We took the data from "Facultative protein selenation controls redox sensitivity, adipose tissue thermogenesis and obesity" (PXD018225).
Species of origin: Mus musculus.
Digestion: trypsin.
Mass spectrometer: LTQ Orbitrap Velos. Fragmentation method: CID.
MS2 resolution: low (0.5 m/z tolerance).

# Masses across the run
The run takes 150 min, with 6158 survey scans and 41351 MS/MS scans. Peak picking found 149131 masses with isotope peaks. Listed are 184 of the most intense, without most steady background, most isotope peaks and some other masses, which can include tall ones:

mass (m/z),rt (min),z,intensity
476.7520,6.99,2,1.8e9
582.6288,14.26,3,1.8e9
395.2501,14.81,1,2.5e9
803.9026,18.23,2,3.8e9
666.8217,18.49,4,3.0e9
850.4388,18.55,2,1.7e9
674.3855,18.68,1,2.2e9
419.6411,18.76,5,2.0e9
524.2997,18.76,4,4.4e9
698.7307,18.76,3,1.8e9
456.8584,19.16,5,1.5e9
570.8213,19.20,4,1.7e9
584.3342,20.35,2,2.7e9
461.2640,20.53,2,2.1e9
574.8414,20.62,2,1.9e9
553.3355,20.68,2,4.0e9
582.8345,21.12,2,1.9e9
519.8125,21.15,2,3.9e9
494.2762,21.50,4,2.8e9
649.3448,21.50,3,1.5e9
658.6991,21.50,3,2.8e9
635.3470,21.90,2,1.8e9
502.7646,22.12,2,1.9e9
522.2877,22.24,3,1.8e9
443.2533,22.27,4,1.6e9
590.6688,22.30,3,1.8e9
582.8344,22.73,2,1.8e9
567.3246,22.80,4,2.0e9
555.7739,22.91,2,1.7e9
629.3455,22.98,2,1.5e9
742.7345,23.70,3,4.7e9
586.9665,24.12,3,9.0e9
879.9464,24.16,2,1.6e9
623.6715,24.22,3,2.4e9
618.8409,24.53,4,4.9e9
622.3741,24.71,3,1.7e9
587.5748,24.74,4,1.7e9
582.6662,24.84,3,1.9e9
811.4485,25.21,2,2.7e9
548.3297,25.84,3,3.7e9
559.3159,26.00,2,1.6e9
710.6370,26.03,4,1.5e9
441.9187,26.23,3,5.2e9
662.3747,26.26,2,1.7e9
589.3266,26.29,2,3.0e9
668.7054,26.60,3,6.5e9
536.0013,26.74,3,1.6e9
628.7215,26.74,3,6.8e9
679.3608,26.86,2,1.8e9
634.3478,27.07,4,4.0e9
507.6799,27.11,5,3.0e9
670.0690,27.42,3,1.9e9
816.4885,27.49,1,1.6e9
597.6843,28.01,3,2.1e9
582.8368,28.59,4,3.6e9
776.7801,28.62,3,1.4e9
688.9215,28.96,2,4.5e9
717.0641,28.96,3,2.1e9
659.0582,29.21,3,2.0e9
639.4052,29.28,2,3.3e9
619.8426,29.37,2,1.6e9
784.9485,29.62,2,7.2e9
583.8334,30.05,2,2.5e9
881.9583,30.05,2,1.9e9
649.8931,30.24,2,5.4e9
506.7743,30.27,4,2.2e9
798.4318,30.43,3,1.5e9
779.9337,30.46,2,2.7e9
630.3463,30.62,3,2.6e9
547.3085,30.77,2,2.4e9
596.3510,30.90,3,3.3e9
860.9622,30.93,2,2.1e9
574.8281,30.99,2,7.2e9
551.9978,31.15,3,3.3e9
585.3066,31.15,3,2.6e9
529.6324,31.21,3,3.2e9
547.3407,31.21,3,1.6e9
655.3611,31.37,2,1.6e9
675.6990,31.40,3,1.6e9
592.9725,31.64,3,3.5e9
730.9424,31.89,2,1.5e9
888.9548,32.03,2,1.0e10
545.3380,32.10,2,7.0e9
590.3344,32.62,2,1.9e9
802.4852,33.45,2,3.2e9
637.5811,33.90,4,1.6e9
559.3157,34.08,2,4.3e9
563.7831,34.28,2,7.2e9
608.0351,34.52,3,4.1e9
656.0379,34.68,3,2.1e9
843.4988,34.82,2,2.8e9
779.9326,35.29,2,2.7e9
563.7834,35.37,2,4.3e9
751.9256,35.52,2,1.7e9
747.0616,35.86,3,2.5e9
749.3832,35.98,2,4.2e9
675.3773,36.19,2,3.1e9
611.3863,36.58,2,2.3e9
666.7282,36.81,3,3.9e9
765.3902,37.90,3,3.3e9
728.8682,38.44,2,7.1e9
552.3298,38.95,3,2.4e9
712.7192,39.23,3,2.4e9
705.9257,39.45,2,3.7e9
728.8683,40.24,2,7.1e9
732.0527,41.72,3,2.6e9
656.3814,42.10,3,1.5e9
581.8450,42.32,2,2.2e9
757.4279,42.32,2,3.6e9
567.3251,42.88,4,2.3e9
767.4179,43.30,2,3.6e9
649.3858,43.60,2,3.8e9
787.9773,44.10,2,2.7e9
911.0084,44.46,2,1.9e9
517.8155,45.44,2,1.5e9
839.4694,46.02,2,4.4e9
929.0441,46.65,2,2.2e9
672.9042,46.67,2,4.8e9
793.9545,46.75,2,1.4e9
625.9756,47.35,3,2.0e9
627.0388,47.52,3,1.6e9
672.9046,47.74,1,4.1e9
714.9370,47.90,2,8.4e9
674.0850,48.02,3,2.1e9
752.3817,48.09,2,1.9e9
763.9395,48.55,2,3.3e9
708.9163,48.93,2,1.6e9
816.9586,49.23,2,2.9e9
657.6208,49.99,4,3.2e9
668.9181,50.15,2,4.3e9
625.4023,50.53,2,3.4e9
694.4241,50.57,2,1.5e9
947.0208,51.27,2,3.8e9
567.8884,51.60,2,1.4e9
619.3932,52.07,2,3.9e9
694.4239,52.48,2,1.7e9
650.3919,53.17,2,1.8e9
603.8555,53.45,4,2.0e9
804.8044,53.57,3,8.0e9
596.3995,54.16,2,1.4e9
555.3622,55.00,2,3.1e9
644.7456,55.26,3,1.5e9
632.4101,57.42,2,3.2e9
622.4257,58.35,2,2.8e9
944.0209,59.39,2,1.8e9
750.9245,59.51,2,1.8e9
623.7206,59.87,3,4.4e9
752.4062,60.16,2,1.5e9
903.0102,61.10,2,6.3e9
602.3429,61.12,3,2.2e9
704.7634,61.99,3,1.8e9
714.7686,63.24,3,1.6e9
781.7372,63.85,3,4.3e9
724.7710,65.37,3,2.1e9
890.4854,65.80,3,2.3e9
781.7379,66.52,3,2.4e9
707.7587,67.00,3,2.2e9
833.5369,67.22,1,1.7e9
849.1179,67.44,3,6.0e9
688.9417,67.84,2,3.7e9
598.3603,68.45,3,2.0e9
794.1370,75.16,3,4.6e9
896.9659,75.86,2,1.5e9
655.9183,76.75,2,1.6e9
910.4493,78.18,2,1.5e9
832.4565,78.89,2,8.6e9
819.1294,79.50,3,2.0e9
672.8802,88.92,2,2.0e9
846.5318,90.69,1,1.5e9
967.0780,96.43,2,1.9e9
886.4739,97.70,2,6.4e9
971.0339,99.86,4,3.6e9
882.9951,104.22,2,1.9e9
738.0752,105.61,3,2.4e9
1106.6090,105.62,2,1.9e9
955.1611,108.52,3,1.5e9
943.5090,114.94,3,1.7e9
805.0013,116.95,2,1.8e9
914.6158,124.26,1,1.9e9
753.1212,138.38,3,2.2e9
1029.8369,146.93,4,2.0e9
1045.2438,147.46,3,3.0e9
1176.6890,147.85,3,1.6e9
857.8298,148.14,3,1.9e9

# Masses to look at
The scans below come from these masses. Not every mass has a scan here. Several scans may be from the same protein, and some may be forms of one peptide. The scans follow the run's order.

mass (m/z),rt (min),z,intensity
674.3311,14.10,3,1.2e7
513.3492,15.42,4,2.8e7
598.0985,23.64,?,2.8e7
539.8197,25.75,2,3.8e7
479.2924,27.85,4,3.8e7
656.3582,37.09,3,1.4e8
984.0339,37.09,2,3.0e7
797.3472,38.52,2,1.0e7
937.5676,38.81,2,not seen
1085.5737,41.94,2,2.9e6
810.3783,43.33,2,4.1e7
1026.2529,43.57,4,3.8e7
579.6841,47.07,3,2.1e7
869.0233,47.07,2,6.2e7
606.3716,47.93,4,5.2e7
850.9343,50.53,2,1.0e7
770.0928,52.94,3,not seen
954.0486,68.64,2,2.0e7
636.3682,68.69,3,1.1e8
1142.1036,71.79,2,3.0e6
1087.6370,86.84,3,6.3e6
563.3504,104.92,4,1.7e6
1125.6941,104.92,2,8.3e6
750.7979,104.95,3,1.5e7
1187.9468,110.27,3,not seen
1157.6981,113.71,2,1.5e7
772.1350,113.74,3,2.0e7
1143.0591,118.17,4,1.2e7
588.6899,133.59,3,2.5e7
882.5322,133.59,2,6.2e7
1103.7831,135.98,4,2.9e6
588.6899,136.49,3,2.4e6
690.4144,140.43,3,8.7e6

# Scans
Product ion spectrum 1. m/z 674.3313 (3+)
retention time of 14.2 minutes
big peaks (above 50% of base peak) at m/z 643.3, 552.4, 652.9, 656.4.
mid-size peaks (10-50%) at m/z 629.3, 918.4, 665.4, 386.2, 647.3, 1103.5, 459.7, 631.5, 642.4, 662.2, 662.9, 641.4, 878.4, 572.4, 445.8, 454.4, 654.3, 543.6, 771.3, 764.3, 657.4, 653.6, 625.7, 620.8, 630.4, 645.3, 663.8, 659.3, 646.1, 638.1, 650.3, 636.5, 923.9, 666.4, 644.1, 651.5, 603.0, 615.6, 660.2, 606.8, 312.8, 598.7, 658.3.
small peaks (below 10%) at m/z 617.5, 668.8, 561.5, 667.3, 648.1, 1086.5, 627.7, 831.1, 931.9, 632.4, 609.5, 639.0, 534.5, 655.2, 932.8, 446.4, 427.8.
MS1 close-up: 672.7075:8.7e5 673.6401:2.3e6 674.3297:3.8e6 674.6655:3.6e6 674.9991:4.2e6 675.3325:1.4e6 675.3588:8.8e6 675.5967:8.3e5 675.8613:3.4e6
Possible identities:
* (tmt)-SHLGM(ox)FPQNSTSEANR 0.99
Fragment annotation: 312.8 [b4^2+], 386.2 [b5^2+], 454.4 [b2], 459.7 [b6^2+], 552.4 [y10^2+], 572.4 [b8^2+], 625.7 [y11^2+], 629.3 [b9^2+], 659.3 [y6-H2O], 764.3 [y7], 771.3 [b5], 878.4 [y8], 918.4 [b6], 923.9 [b15^2+], 1103.5 [y10]

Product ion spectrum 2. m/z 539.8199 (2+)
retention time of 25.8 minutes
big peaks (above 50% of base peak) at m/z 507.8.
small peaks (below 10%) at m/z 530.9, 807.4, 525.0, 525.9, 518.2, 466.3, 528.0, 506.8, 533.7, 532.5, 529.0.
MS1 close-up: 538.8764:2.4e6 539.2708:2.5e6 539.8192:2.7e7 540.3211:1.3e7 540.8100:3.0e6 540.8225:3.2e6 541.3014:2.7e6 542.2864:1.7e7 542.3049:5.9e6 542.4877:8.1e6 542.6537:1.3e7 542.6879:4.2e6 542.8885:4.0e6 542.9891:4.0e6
Possible identities:
* (tmt)-AM(ox)LFVPR 0.90
Fragment annotation: 530.9 [precursor-H2O^2+], 807.4 [b5]

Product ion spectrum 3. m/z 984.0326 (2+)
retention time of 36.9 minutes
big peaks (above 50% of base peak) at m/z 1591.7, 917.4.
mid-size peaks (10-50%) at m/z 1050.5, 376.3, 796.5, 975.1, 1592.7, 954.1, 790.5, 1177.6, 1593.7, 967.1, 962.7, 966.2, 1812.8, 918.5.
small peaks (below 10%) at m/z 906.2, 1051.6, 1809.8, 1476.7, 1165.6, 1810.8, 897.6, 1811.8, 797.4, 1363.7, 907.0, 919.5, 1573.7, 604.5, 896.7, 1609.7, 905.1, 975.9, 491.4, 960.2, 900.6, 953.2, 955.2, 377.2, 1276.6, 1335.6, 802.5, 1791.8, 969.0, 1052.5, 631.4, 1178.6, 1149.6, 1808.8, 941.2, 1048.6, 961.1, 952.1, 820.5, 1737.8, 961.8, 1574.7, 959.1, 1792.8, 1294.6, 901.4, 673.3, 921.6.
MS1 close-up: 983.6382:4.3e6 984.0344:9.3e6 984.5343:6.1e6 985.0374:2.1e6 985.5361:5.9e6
Possible identities:
* (tmt)-SLSREDMESVLDK(tmt) 0.99
Fragment annotation: 376.3 [y1], 377.2 [y1 isotope], 491.4 [y2], 604.5 [y3], 673.3 [b4], 790.5 [y5], 796.5 [b12^2+], 802.5 [b5], 900.6 [b6-NH3], 917.4 [b6], 918.5 [b6 isotope], 975.1 [precursor-H2O^2+], 1048.6 [b7], 1050.5 [y7], 1051.6 [y7 isotope], 1149.6 [a8], 1165.6 [y8], 1177.6 [b8], 1178.6 [b8 isotope], 1276.6 [y9-H2O], 1294.6 [y9], 1335.6 [a10], 1363.7 [b10], 1476.7 [b11], 1573.7 [b12-H2O], 1591.7 [b12], 1592.7 [b12 isotope]

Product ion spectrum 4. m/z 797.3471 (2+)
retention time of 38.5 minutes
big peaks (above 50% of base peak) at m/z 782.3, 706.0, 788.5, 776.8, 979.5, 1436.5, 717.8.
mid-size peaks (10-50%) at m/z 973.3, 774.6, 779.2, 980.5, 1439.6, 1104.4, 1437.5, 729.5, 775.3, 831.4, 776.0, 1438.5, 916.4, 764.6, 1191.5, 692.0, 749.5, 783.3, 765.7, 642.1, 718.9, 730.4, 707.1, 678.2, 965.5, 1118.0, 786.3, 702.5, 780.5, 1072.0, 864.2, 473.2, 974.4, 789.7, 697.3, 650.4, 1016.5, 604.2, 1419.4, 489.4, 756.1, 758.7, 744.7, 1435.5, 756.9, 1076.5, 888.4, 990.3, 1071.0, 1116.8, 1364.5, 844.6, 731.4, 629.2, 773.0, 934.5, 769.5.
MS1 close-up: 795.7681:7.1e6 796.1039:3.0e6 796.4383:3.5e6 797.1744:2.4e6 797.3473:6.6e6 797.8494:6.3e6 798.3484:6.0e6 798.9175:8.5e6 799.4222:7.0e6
Possible identities:
* (tmt)-GNC(nem)TWGMSC(nem)R 0.99
Fragment annotation: 473.2 [y3-NH3], 604.2 [y4-NH3], 629.2 [b3], 678.2 [y5], 788.5 [precursor-H2O^2+], 864.2 [y6], 916.4 [b5], 965.5 [y7], 973.3 [b6], 974.4 [b6 isotope], 1104.4 [b7], 1191.5 [b8], 1419.4 [b9]

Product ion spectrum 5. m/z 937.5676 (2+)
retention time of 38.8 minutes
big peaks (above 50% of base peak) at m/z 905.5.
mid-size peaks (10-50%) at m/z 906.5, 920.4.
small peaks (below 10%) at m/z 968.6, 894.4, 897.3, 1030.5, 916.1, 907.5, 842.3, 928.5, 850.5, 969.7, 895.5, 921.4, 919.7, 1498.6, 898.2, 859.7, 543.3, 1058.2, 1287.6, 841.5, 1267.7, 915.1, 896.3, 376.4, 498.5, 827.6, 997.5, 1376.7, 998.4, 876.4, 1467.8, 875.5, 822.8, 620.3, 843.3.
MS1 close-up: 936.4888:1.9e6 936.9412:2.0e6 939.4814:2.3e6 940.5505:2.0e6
Possible identities:
* (tmt)-IAEM(ox)TDIK(tmt)PILR 0.90
Fragment annotation: 850.5 [b11^2+], 928.5 [precursor-H2O^2+], 968.6 [y6], 969.7 [y6 isotope]

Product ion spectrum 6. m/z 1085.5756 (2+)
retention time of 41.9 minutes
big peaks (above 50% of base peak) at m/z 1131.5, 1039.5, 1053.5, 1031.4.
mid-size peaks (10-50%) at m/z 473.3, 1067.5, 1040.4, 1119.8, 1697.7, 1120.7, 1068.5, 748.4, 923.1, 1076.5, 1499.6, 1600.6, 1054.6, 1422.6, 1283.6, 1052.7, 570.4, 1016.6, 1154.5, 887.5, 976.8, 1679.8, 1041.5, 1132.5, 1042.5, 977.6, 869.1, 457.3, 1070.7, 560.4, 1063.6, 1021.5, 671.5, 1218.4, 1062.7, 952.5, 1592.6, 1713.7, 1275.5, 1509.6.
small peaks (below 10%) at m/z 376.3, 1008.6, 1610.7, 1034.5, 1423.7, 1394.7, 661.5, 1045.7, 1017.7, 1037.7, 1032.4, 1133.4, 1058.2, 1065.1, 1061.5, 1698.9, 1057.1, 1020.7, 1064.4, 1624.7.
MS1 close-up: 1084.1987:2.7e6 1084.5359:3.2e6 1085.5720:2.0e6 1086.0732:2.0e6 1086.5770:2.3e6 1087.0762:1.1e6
Possible identities:
* (tmt)-GGLLTSEEDSGFSTSPK(tmt) 0.99
Fragment annotation: 376.3 [y1], 457.3 [b3], 473.3 [y2], 560.4 [y3], 570.4 [b4], 671.5 [b5], 748.4 [y5], 887.5 [b7], 952.5 [y7], 1016.6 [b8], 1017.7 [b8 isotope], 1021.5 [y8-H2O], 1039.5 [y8], 1040.4 [y8 isotope], 1076.5 [precursor-H2O^2+], 1131.5 [b9], 1132.5 [b9 isotope], 1154.5 [y9], 1275.5 [b11], 1283.6 [y10], 1422.6 [b12], 1423.7 [b12 isotope], 1499.6 [y12], 1509.6 [b13], 1592.6 [b14-H2O], 1600.6 [y13], 1610.7 [b14], 1679.8 [b15-H2O], 1697.7 [b15], 1698.9 [b15 isotope], 1713.7 [y14]

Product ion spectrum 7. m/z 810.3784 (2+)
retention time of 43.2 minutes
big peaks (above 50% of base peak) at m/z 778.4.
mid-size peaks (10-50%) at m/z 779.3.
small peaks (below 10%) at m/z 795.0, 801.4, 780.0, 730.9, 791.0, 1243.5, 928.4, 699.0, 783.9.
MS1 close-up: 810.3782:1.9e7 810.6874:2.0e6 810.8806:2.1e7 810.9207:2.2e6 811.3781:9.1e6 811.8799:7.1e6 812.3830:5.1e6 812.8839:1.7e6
Possible identities:
* (tmt)-M(ox)GEEIC(nem)AC(nem)IR 0.60
Fragment annotation: 801.4 [precursor-H2O^2+]

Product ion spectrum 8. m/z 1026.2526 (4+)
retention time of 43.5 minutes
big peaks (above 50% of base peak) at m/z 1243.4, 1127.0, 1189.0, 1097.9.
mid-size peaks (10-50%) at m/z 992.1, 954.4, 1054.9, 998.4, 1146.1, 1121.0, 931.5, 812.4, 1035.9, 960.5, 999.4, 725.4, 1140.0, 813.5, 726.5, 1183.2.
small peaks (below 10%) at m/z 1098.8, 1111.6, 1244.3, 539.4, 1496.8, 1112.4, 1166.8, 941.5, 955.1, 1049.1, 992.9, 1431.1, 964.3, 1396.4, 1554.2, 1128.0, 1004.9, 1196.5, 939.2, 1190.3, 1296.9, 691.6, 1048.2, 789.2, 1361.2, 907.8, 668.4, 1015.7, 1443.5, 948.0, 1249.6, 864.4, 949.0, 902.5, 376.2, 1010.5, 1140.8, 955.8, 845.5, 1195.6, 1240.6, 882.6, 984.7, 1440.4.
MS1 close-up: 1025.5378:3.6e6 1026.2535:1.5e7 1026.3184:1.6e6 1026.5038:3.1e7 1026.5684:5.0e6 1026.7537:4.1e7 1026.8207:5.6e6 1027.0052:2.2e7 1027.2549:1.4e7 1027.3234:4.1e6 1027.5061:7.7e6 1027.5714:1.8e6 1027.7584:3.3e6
Possible identities:
* (tmt)-SHLGMFPQNSTSEANRDTETGTEASILGESGEYK(tmt) 0.99
Fragment annotation: 376.2 [y1], 668.4 [y3], 725.4 [y4], 812.4 [y5], 902.5 [b6], 931.5 [b24^3+], 941.5 [y6], 960.5 [b25^3+], 998.4 [y7], 1054.9 [b28^3+], 1097.9 [b29^3+], 1111.6 [y8], 1127.0 [b30^3+], 1189.0 [b32^3+], 1396.4 [b24^2+]

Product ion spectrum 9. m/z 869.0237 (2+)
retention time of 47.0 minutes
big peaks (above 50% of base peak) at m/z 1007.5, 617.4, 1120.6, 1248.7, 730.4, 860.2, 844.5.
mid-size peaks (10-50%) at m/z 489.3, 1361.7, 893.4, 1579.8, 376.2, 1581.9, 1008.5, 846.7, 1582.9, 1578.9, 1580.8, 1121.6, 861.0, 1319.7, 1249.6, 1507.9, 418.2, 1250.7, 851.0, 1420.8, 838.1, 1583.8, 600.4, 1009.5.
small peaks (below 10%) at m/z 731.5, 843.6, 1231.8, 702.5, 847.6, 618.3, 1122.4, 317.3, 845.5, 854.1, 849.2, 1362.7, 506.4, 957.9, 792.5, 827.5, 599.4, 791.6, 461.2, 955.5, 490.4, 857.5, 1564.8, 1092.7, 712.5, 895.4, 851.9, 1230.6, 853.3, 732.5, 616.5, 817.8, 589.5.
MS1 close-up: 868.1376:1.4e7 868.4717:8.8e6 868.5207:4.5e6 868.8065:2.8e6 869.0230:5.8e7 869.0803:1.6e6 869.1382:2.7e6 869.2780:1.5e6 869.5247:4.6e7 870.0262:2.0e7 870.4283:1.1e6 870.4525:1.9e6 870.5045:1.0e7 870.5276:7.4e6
Possible identities:
* (tmt)-STAQLYNLQLK(tmt) 0.99
Fragment annotation: 317.3 [b1], 376.2 [y1], 418.2 [b2], 461.2 [a3], 489.3 [y2], 490.4 [y2 isotope], 600.4 [y3-NH3 or b4-NH3], 617.4 [y3], 618.3 [y3 isotope], 730.4 [y4], 731.5 [y4 isotope], 827.5 [y5-NH3], 844.5 [y5], 845.5 [y5 isotope], 860.2 [precursor-H2O^2+], 893.4 [b6], 1007.5 [y6 or b7], 1120.6 [y7 or b8], 1230.6 [b9-H2O], 1248.7 [y8], 1249.6 [y8 isotope], 1319.7 [y9], 1361.7 [b10], 1362.7 [b10 isotope], 1420.8 [y10]

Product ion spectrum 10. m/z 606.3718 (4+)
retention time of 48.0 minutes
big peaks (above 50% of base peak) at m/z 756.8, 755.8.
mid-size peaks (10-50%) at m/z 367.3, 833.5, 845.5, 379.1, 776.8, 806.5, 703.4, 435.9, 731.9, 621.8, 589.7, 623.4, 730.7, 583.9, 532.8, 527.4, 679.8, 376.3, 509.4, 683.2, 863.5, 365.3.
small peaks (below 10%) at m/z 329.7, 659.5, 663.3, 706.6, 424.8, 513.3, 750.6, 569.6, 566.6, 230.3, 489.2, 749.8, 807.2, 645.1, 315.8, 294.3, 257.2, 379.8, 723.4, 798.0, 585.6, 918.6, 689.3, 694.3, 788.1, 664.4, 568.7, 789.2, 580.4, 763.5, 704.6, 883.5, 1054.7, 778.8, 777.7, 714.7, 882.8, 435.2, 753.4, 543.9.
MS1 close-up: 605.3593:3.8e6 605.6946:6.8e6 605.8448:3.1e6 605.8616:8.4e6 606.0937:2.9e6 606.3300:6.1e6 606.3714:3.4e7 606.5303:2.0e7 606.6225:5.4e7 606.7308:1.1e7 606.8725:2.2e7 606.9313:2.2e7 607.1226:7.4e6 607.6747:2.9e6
Possible identities:
* (tmt)-K(tmt)AVLFC(nem)LSEDK(tmt)K(tmt) 0.99
Fragment annotation: 294.3 [b1^2+], 329.7 [b2^2+], 367.3 [y2^2+], 376.3 [y1], 379.1 [b3^2+], 424.8 [y3^2+], 435.9 [b4^2+], 509.4 [b5^2+], 532.8 [y5^2+], 589.7 [y6^2+], 623.4 [b6^2+], 679.8 [b7^2+], 683.2 [b11^3+], 703.4 [y7^2+], 723.4 [b8^2+], 776.8 [y8^2+], 788.1 [b9^2+], 833.5 [y9^2+], 845.5 [b10^2+], 918.6 [y11^2+]

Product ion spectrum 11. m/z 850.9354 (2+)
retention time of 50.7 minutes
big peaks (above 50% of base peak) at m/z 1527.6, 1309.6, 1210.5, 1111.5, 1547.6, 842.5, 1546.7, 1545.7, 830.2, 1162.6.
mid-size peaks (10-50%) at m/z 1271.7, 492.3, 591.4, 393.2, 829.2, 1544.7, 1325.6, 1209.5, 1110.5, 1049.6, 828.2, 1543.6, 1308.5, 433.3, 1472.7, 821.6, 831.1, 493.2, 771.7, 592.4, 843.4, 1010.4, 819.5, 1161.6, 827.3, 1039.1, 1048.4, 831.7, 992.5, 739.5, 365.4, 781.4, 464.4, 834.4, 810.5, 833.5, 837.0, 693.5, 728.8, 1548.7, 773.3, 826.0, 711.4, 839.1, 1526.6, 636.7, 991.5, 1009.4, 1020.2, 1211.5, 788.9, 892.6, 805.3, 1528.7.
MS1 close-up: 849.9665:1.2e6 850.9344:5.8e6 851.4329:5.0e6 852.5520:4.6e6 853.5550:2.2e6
Possible identities:
* (tmt)-YVVTC(nem)AGLYSDR 0.99
Fragment annotation: 393.2 [b1], 464.4 [a2], 492.3 [b2], 591.4 [b3], 781.4 [y7], 991.5 [b6], 1009.4 [y8], 1048.4 [b7], 1110.5 [y9], 1161.6 [b8], 1209.5 [y10], 1308.5 [y11], 1526.6 [b11]

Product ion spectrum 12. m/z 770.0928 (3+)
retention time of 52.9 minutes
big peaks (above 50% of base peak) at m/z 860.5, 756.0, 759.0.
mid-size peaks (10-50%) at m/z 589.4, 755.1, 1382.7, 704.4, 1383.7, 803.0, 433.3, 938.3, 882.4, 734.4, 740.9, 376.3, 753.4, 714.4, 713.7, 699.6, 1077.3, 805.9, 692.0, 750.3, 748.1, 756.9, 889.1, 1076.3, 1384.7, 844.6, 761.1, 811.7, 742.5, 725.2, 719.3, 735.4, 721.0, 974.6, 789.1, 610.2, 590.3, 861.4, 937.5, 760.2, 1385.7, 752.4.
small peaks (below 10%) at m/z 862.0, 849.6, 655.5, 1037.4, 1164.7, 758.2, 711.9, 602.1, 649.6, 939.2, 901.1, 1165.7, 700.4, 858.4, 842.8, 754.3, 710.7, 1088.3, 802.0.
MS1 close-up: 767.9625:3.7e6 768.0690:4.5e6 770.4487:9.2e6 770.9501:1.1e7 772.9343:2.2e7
Possible identities:
* (tmt)-QRPYVVTFC(nem)GVN(deam)GVGK(tmt) 0.98
Fragment annotation: 376.3 [y1], 433.3 [y2], 589.4 [y4], 590.3 [y4 isotope], 704.4 [y5], 725.2 [b9^2+], 753.4 [b10^2+], 759.0 [y12-H2O^2+], 803.0 [b11^2+], 849.6 [y13^2+], 860.5 [y7], 861.4 [y7 isotope], 889.1 [b13^2+ or y14-H2O^2+]

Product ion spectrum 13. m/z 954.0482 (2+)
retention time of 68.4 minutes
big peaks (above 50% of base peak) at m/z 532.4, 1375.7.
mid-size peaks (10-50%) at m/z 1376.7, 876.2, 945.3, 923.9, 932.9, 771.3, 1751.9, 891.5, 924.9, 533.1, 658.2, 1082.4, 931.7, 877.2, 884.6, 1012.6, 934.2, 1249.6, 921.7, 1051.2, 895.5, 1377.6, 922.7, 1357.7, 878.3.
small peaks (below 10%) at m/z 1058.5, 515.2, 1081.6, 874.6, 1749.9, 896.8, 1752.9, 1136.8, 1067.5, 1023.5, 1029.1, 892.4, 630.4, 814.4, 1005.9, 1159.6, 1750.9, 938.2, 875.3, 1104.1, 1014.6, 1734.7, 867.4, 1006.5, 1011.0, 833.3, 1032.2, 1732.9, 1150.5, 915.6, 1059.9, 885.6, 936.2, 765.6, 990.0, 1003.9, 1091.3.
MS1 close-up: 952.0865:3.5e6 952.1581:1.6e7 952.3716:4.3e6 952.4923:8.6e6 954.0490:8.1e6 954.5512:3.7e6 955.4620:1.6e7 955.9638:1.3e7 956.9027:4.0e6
Possible identities:
* (tmt)-SC(nem)LLLQFTDK(tmt)R 0.99
Fragment annotation: 532.4 [y2], 630.4 [a3 or y3-NH3], 658.2 [b3], 771.3 [b4], 884.6 [b5], 885.6 [b5 isotope], 895.5 [y5], 945.3 [precursor-H2O^2+], 1006.5 [y6-NH3], 1012.6 [b6], 1023.5 [y6], 1136.8 [y7], 1159.6 [b7], 1249.6 [y8], 1357.7 [b9-H2O], 1375.7 [b9], 1376.7 [b9 isotope], 1732.9 [b10]

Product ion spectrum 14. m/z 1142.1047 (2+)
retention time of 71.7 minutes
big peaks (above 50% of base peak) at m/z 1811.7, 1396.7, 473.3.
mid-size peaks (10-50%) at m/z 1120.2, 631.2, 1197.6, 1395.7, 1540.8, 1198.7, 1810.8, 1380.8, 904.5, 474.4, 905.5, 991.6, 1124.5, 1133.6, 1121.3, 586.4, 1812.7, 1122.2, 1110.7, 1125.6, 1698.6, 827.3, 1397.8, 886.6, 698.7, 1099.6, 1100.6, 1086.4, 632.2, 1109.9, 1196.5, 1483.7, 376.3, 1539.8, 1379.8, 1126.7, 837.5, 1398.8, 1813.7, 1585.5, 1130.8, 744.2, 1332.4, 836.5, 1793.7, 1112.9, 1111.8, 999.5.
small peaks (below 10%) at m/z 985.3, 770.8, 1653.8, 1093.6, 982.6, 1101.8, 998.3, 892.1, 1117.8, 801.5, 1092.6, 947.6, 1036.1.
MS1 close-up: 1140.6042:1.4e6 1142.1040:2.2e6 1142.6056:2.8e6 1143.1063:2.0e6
Possible identities:
* (ac)-MEAQELGSPTPTYHLLPK(tmt) 0.99
Fragment annotation: 376.3 [y1], 473.3 [y2], 474.4 [y2 isotope], 586.4 [y3], 631.2 [b5], 632.2 [b5 isotope], 698.7 [y10^2+], 744.2 [b6], 801.5 [b7], 827.3 [y13^2+], 836.5 [y5], 985.3 [b9], 999.5 [y6], 1086.4 [b10], 1197.6 [y8], 1198.7 [y8 isotope], 1395.7 [y10], 1539.8 [y12], 1793.7 [b16-NH3], 1810.8 [b16]

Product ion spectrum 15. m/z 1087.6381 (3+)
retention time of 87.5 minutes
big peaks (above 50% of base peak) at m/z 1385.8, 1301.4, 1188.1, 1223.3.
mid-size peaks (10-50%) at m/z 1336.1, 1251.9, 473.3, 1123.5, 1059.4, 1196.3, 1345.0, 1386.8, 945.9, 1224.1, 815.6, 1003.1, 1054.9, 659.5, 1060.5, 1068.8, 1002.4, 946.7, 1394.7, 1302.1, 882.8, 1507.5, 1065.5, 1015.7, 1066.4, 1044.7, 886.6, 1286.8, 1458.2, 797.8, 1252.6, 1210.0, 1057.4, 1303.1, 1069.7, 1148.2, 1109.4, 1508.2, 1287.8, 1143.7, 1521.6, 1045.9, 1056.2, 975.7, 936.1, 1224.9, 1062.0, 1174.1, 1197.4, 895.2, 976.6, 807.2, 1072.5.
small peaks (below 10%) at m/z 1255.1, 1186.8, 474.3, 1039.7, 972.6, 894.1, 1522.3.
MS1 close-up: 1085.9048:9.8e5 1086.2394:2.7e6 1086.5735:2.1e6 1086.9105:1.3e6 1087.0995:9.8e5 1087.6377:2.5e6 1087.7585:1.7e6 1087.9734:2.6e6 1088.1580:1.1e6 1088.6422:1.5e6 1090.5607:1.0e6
Possible identities:
* (tmt)-K(tmt)GLTVVTRSPDSSNVASSTVGTALPK(tmt) selected as M+1 0.60
Fragment annotation: 473.3 [y2], 474.3 [y2 isotope], 807.2 [b11^2+], 815.6 [y6], 894.1 [b13^2+], 1015.7 [y8], 1039.7 [b6-NH3], 1123.5 [b18^2+], 1174.1 [b19^2+], 1223.3 [b20^2+], 1251.9 [b21^2+], 1252.6 [y23^2+], 1302.1 [b22^2+], 1385.8 [b24-H2O^2+ or b24-NH3^2+], 1394.7 [b24^2+]

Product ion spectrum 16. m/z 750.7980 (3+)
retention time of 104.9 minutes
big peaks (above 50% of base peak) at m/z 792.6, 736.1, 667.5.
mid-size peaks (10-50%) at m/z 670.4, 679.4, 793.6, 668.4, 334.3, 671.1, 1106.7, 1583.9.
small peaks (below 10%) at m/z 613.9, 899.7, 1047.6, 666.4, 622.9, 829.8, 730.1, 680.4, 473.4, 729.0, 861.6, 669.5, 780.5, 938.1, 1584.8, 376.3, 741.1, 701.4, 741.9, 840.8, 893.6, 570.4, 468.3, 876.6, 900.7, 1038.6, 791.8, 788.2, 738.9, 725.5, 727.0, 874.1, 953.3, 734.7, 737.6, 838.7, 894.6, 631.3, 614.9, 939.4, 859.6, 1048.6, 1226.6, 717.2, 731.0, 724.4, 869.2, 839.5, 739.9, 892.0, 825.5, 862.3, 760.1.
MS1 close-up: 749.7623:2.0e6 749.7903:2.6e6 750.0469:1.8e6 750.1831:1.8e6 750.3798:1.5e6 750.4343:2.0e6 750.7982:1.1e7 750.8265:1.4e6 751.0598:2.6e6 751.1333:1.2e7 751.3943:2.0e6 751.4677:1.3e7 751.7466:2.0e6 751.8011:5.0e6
Possible identities:
* (tmt)-LLLTSQEETILLPPPK(tmt) 0.90
Fragment annotation: 334.3 [y4^2+], 376.3 [y1], 473.4 [y2], 570.4 [y3], 613.9 [b9-H2O^2+], 622.9 [b9^2+], 667.5 [y4], 668.4 [y4 isotope], 670.4 [b4 or b10-H2O^2+], 679.4 [b10^2+], 727.0 [b11-H2O^2+], 736.1 [b11^2+], 780.5 [y5], 792.6 [b12^2+], 876.6 [y6-NH3], 893.6 [y6], 894.6 [y6 isotope], 938.1 [b15^2+], 1583.9 [b12], 1584.8 [b12 isotope]

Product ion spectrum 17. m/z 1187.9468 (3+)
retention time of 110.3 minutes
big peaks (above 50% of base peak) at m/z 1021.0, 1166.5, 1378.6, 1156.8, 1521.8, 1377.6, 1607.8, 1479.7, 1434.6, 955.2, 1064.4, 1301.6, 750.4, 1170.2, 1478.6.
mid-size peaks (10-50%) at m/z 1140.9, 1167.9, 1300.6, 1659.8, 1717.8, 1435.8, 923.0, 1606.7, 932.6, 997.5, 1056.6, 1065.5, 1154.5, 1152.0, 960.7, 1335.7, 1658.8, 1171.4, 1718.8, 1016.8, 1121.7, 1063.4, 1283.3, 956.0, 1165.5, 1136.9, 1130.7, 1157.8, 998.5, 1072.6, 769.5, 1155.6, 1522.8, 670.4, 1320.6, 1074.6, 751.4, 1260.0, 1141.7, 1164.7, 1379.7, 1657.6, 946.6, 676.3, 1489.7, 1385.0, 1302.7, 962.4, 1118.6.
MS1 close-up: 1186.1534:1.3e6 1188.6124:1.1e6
Possible identities:
* (tmt)-ELVVVYGTTENSPVTFM(ox)NFPEDTLEQK(tmt) 0.90
Fragment annotation: 670.4 [b4], 769.5 [b5], 923.0 [y13^2+], 932.6 [b6], 962.4 [y6], 1021.0 [y15^2+], 1064.4 [y16^2+], 1072.6 [b8-H2O], 1074.6 [y7-NH3], 1121.7 [y17^2+], 1300.6 [b21^2+], 1320.6 [b10], 1335.7 [y9], 1434.6 [b11], 1435.8 [b11 isotope], 1521.8 [b12], 1522.8 [b12 isotope], 1717.8 [b14], 1718.8 [b14 isotope]

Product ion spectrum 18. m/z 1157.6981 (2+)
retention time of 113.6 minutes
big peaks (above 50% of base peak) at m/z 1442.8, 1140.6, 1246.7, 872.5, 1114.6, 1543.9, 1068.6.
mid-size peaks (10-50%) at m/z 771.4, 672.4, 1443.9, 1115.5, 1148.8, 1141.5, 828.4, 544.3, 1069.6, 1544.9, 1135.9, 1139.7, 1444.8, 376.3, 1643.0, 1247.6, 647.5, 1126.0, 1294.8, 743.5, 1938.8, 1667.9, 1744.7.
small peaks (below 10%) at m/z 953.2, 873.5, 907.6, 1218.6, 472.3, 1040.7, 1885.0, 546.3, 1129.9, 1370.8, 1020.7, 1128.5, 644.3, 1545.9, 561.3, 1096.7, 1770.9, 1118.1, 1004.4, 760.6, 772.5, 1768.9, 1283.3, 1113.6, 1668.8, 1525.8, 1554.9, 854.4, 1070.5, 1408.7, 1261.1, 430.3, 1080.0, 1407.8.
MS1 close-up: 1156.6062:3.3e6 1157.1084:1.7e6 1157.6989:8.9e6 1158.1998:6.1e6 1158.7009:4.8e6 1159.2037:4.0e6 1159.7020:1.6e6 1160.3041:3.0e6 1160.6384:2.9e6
Possible identities:
* (tmt)-TVNQVTPVPELFLTAVK(tmt) 0.99
Fragment annotation: 376.3 [y1], 430.3 [b2], 544.3 [b3], 546.3 [y3], 644.3 [a4], 647.5 [y4], 672.4 [b4], 743.5 [a5 or y5-NH3], 760.6 [y5], 771.4 [b5], 854.4 [b6-H2O], 872.5 [b6], 873.5 [b6 isotope], 907.6 [y6], 1020.7 [y7], 1068.6 [b8], 1069.6 [b8 isotope], 1148.8 [precursor-H2O^2+], 1246.7 [y9], 1247.6 [y9 isotope], 1294.8 [b10], 1407.8 [b11], 1408.7 [b11 isotope], 1442.8 [y11], 1443.9 [y11 isotope], 1525.8 [y12-H2O], 1543.9 [y12], 1544.9 [y12 isotope], 1554.9 [b12], 1643.0 [y13], 1667.9 [b13], 1668.8 [b13 isotope], 1768.9 [b14], 1770.9 [y14], 1885.0 [y15]

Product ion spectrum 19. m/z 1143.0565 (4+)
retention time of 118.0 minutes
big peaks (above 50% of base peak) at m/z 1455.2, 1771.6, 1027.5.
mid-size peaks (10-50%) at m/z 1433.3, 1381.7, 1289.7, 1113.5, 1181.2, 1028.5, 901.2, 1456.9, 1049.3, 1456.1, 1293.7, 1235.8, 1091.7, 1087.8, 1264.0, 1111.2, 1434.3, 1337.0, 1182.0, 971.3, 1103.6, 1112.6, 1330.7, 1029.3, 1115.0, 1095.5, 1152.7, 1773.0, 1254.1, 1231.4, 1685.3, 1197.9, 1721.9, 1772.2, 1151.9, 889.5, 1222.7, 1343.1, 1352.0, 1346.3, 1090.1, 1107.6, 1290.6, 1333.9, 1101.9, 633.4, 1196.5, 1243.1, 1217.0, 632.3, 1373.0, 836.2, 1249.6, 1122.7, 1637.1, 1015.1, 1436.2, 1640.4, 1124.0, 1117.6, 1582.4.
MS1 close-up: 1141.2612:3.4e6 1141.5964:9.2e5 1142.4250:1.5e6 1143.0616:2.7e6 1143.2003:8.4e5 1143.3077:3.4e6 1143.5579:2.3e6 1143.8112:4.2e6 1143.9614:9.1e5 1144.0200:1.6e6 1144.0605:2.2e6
Possible identities:
* (tmt)-RQPDGPMGPLYASSNPEYLSASDVFPSSVYVPDEWEVPR selected as M+1 0.80
Fragment annotation: 901.2 [b15^2+], 1027.5 [y8], 1028.5 [y8 isotope], 1090.1 [y19^2+], 1095.5 [b18^2+], 1181.2 [y21-H2O^2+], 1231.4 [b21^2+], 1289.7 [y10], 1290.6 [y10 isotope], 1381.7 [b24^2+], 1455.2 [b25^2+], 1640.4 [b29^2+], 1721.9 [b30^2+], 1771.6 [b31^2+]

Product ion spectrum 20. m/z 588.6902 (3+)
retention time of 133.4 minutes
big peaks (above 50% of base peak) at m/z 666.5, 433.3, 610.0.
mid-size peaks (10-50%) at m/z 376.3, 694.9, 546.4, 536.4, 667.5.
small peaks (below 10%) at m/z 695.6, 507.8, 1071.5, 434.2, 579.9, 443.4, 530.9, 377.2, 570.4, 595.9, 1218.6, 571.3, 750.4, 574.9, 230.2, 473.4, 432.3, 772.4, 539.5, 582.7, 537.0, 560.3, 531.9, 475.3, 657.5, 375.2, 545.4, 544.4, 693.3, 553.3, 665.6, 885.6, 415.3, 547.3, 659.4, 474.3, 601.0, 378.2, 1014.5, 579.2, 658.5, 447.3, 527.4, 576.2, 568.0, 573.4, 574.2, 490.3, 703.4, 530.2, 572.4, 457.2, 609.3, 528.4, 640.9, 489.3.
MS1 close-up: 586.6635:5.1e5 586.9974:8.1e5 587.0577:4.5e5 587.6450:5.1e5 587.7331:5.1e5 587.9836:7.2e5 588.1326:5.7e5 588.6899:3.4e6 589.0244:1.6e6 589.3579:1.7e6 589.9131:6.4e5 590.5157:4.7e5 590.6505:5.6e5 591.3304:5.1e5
Possible identities:
* (tmt)-LALMGGLEGFLGK(tmt) 0.99
Fragment annotation: 376.3 [y1], 377.2 [y1 isotope], 433.3 [y2], 443.4 [b7^2+], 507.8 [b8^2+], 536.4 [b9^2+], 546.4 [y3], 547.3 [y3 isotope], 582.7 [precursor-H2O^3+], 610.0 [b10^2+], 666.5 [b11^2+], 694.9 [b12^2+], 750.4 [y5], 772.4 [b6], 885.6 [b7], 1071.5 [b9], 1218.6 [b10]

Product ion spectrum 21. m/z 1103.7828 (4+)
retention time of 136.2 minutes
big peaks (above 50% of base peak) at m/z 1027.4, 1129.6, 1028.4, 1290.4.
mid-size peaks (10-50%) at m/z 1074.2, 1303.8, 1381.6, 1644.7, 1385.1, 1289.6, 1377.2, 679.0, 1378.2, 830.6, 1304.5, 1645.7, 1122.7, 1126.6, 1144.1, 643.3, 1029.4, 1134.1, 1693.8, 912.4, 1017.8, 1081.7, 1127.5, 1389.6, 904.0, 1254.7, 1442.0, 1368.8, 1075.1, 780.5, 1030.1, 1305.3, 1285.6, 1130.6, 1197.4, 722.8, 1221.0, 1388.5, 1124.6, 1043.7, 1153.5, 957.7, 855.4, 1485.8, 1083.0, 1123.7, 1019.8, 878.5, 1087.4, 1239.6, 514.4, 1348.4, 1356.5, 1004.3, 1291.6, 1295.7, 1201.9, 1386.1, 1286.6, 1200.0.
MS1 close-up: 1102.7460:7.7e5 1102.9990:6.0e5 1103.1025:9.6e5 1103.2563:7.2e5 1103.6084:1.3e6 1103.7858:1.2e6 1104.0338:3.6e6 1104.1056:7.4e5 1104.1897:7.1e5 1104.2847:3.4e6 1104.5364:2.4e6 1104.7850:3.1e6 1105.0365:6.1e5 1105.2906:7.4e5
Possible identities:
* (tmt)-QPDGPMGPLYASSNPEYLSASDVFPSSVYVPDEWEVPR 0.90
Fragment annotation: 514.4 [y8^2+], 830.6 [y14^2+], 855.4 [b6], 904.0 [y15^2+], 912.4 [b7], 1027.4 [y8], 1028.4 [y8 isotope], 1074.2 [b18^2+], 1122.7 [b9], 1123.7 [b9 isotope], 1126.6 [y9], 1127.5 [y9 isotope], 1144.1 [b20-H2O^2+], 1153.5 [b20^2+], 1285.6 [b10], 1286.6 [b10 isotope], 1289.6 [y10], 1303.8 [b23^2+], 1356.5 [b11], 1377.2 [b24^2+], 1385.1 [y24^2+], 1388.5 [y11], 1442.0 [y25^2+], 1644.7 [b14]

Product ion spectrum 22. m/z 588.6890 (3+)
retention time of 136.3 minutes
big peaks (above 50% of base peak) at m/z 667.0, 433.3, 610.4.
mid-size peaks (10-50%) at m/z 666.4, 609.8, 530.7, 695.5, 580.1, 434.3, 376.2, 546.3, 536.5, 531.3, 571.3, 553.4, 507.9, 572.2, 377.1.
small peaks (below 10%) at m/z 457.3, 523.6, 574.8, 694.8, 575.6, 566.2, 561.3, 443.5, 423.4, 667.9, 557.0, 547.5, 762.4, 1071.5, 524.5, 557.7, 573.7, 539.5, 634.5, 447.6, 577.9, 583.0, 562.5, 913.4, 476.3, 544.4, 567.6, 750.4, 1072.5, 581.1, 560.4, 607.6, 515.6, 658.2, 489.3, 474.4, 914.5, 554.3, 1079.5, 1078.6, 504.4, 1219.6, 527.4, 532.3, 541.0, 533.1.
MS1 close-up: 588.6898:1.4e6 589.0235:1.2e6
Same precursor as scan 20, but 3 min later. The peaks in common include scan 20's b9^2+, b10^2+, b11^2+, b12^2+, y1, y2, y3 and y5.
Possible identities:
* (tmt)-LALMGGLEGFLGK(tmt) 0.99
Fragment annotation: 376.2 [y1], 433.3 [y2], 434.3 [y2 isotope], 443.5 [b7^2+], 507.9 [b8^2+], 536.5 [b9^2+], 546.3 [y3], 547.5 [y3 isotope], 609.8 [b10^2+], 666.4 [b11^2+], 694.8 [b12^2+], 750.4 [y5], 1071.5 [b9], 1072.5 [b9 isotope]

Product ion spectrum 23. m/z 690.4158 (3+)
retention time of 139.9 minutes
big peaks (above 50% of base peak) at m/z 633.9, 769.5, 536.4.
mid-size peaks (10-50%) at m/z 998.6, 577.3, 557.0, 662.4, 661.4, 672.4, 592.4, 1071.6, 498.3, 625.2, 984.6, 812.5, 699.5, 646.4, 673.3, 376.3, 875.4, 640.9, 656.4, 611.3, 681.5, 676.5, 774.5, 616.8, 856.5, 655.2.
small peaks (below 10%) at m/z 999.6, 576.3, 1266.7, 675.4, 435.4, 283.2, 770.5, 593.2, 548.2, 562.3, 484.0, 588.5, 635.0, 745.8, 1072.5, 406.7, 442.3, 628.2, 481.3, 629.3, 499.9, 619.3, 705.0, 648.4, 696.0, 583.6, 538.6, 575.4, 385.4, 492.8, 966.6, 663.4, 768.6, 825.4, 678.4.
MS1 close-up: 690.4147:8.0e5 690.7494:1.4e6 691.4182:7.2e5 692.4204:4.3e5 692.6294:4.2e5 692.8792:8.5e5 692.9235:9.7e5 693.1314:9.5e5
Possible identities:
* (tmt)-TVVGILGEPVTLPLEFR 0.90
Fragment annotation: 435.4 [b7^2+], 499.9 [b8^2+], 536.4 [y9^2+], 548.2 [b9^2+], 648.4 [b11^2+], 661.4 [y5], 681.5 [b5-H2O], 696.0 [b12-H2O^2+], 699.5 [b5], 705.0 [b12^2+], 774.5 [y6], 812.5 [b6], 875.4 [y7], 998.6 [b8], 999.6 [b8 isotope], 1071.6 [y9], 1072.5 [y9 isotope]

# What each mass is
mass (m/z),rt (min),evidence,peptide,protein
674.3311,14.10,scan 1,(tmt)-SHLGM(ox)FPQNSTSEANR,Ptrh2
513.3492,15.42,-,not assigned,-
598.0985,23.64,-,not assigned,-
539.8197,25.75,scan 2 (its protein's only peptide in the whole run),(tmt)-AM(ox)LFVPR,Xpnpep3 (rests on one peptide)
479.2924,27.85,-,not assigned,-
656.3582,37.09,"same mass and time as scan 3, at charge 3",(tmt)-SLSREDMESVLDK(tmt),Srpra
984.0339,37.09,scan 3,(tmt)-SLSREDMESVLDK(tmt),Srpra
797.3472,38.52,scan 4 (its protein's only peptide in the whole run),(tmt)-GNC(nem)TWGMSC(nem)R,Zc3h18 (rests on one peptide)
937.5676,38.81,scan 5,(tmt)-IAEM(ox)TDIK(tmt)PILR,Pitrm1
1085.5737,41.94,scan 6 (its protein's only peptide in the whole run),(tmt)-GGLLTSEEDSGFSTSPK(tmt),Znf148 (rests on one peptide)
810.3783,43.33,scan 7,(tmt)-M(ox)GEEIC(nem)AC(nem)IR (uncertain),"Acsf2, if the peptide is right"
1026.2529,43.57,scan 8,(tmt)-SHLGMFPQNSTSEANRDTETGTEASILGESGEYK(tmt),Ptrh2
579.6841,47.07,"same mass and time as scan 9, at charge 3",(tmt)-STAQLYNLQLK(tmt),Ptcd1
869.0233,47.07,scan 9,(tmt)-STAQLYNLQLK(tmt),Ptcd1
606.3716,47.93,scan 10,(tmt)-K(tmt)AVLFC(nem)LSEDK(tmt)K(tmt),Cfl1
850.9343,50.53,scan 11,(tmt)-YVVTC(nem)AGLYSDR,L2hgdh
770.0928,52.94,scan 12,(tmt)-QRPYVVTFC(nem)GVN(deam)GVGK(tmt),Srpra
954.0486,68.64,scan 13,(tmt)-SC(nem)LLLQFTDK(tmt)R,Rab2a (or a close relative)
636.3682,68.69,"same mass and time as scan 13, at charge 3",(tmt)-SC(nem)LLLQFTDK(tmt)R,Rab2a (or a close relative)
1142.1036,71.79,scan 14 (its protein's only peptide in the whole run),(ac)-MEAQELGSPTPTYHLLPK(tmt),Slc7a6 (rests on one peptide)
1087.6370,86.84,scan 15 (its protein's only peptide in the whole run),(tmt)-K(tmt)GLTVVTRSPDSSNVASSTVGTALPK(tmt) selected as M+1 (uncertain),"Hectd4, if the peptide is right (rests on one peptide)"
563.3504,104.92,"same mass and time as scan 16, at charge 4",(tmt)-LLLTSQEETILLPPPK(tmt),Ptcd1
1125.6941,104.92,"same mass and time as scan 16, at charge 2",(tmt)-LLLTSQEETILLPPPK(tmt),Ptcd1
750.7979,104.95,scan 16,(tmt)-LLLTSQEETILLPPPK(tmt),Ptcd1
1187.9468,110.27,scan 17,(tmt)-ELVVVYGTTENSPVTFM(ox)NFPEDTLEQK(tmt),Acsf2
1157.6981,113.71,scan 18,(tmt)-TVNQVTPVPELFLTAVK(tmt),Pitrm1
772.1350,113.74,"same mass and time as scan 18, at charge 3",(tmt)-TVNQVTPVPELFLTAVK(tmt),Pitrm1
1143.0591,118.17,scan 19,(tmt)-RQPDGPMGPLYASSNPEYLSASDVFPSSVYVPDEWEVPR selected as M+1 (uncertain),"Insr, if the peptide is right"
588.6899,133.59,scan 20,(tmt)-LALMGGLEGFLGK(tmt),Ptcd1
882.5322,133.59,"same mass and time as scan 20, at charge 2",(tmt)-LALMGGLEGFLGK(tmt),Ptcd1
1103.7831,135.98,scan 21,(tmt)-QPDGPMGPLYASSNPEYLSASDVFPSSVYVPDEWEVPR,Insr
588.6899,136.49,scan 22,(tmt)-LALMGGLEGFLGK(tmt),Ptcd1
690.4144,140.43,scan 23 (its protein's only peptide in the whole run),(tmt)-TVVGILGEPVTLPLEFR,Ly9 (rests on one peptide)

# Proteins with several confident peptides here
- Scans 1 and 8: 2 peptides of Peptidyl-tRNA hydrolase 2, mitochondrial (Ptrh2, Q8R2Y8). These scans cover residues 35-68 of its 181 residues.
- Scans 3 and 12: 2 peptides of Signal recognition particle receptor subunit alpha (Srpra, Q9DBG7). These scans cover residues 330-342 and 414-429 of its 636 residues.
- Scans 5 and 18: 2 peptides of Presequence protease, mitochondrial (Pitrm1, Q8K411). These scans cover residues 50-66 and 752-763 of its 1036 residues.
- Scans 9, 16, 20 and 22: 3 peptides of Pentatricopeptide repeat-containing protein 1, mitochondrial (Ptcd1, Q8C2E4). These scans cover residues 103-113, 341-356 and 463-475 of its 695 residues.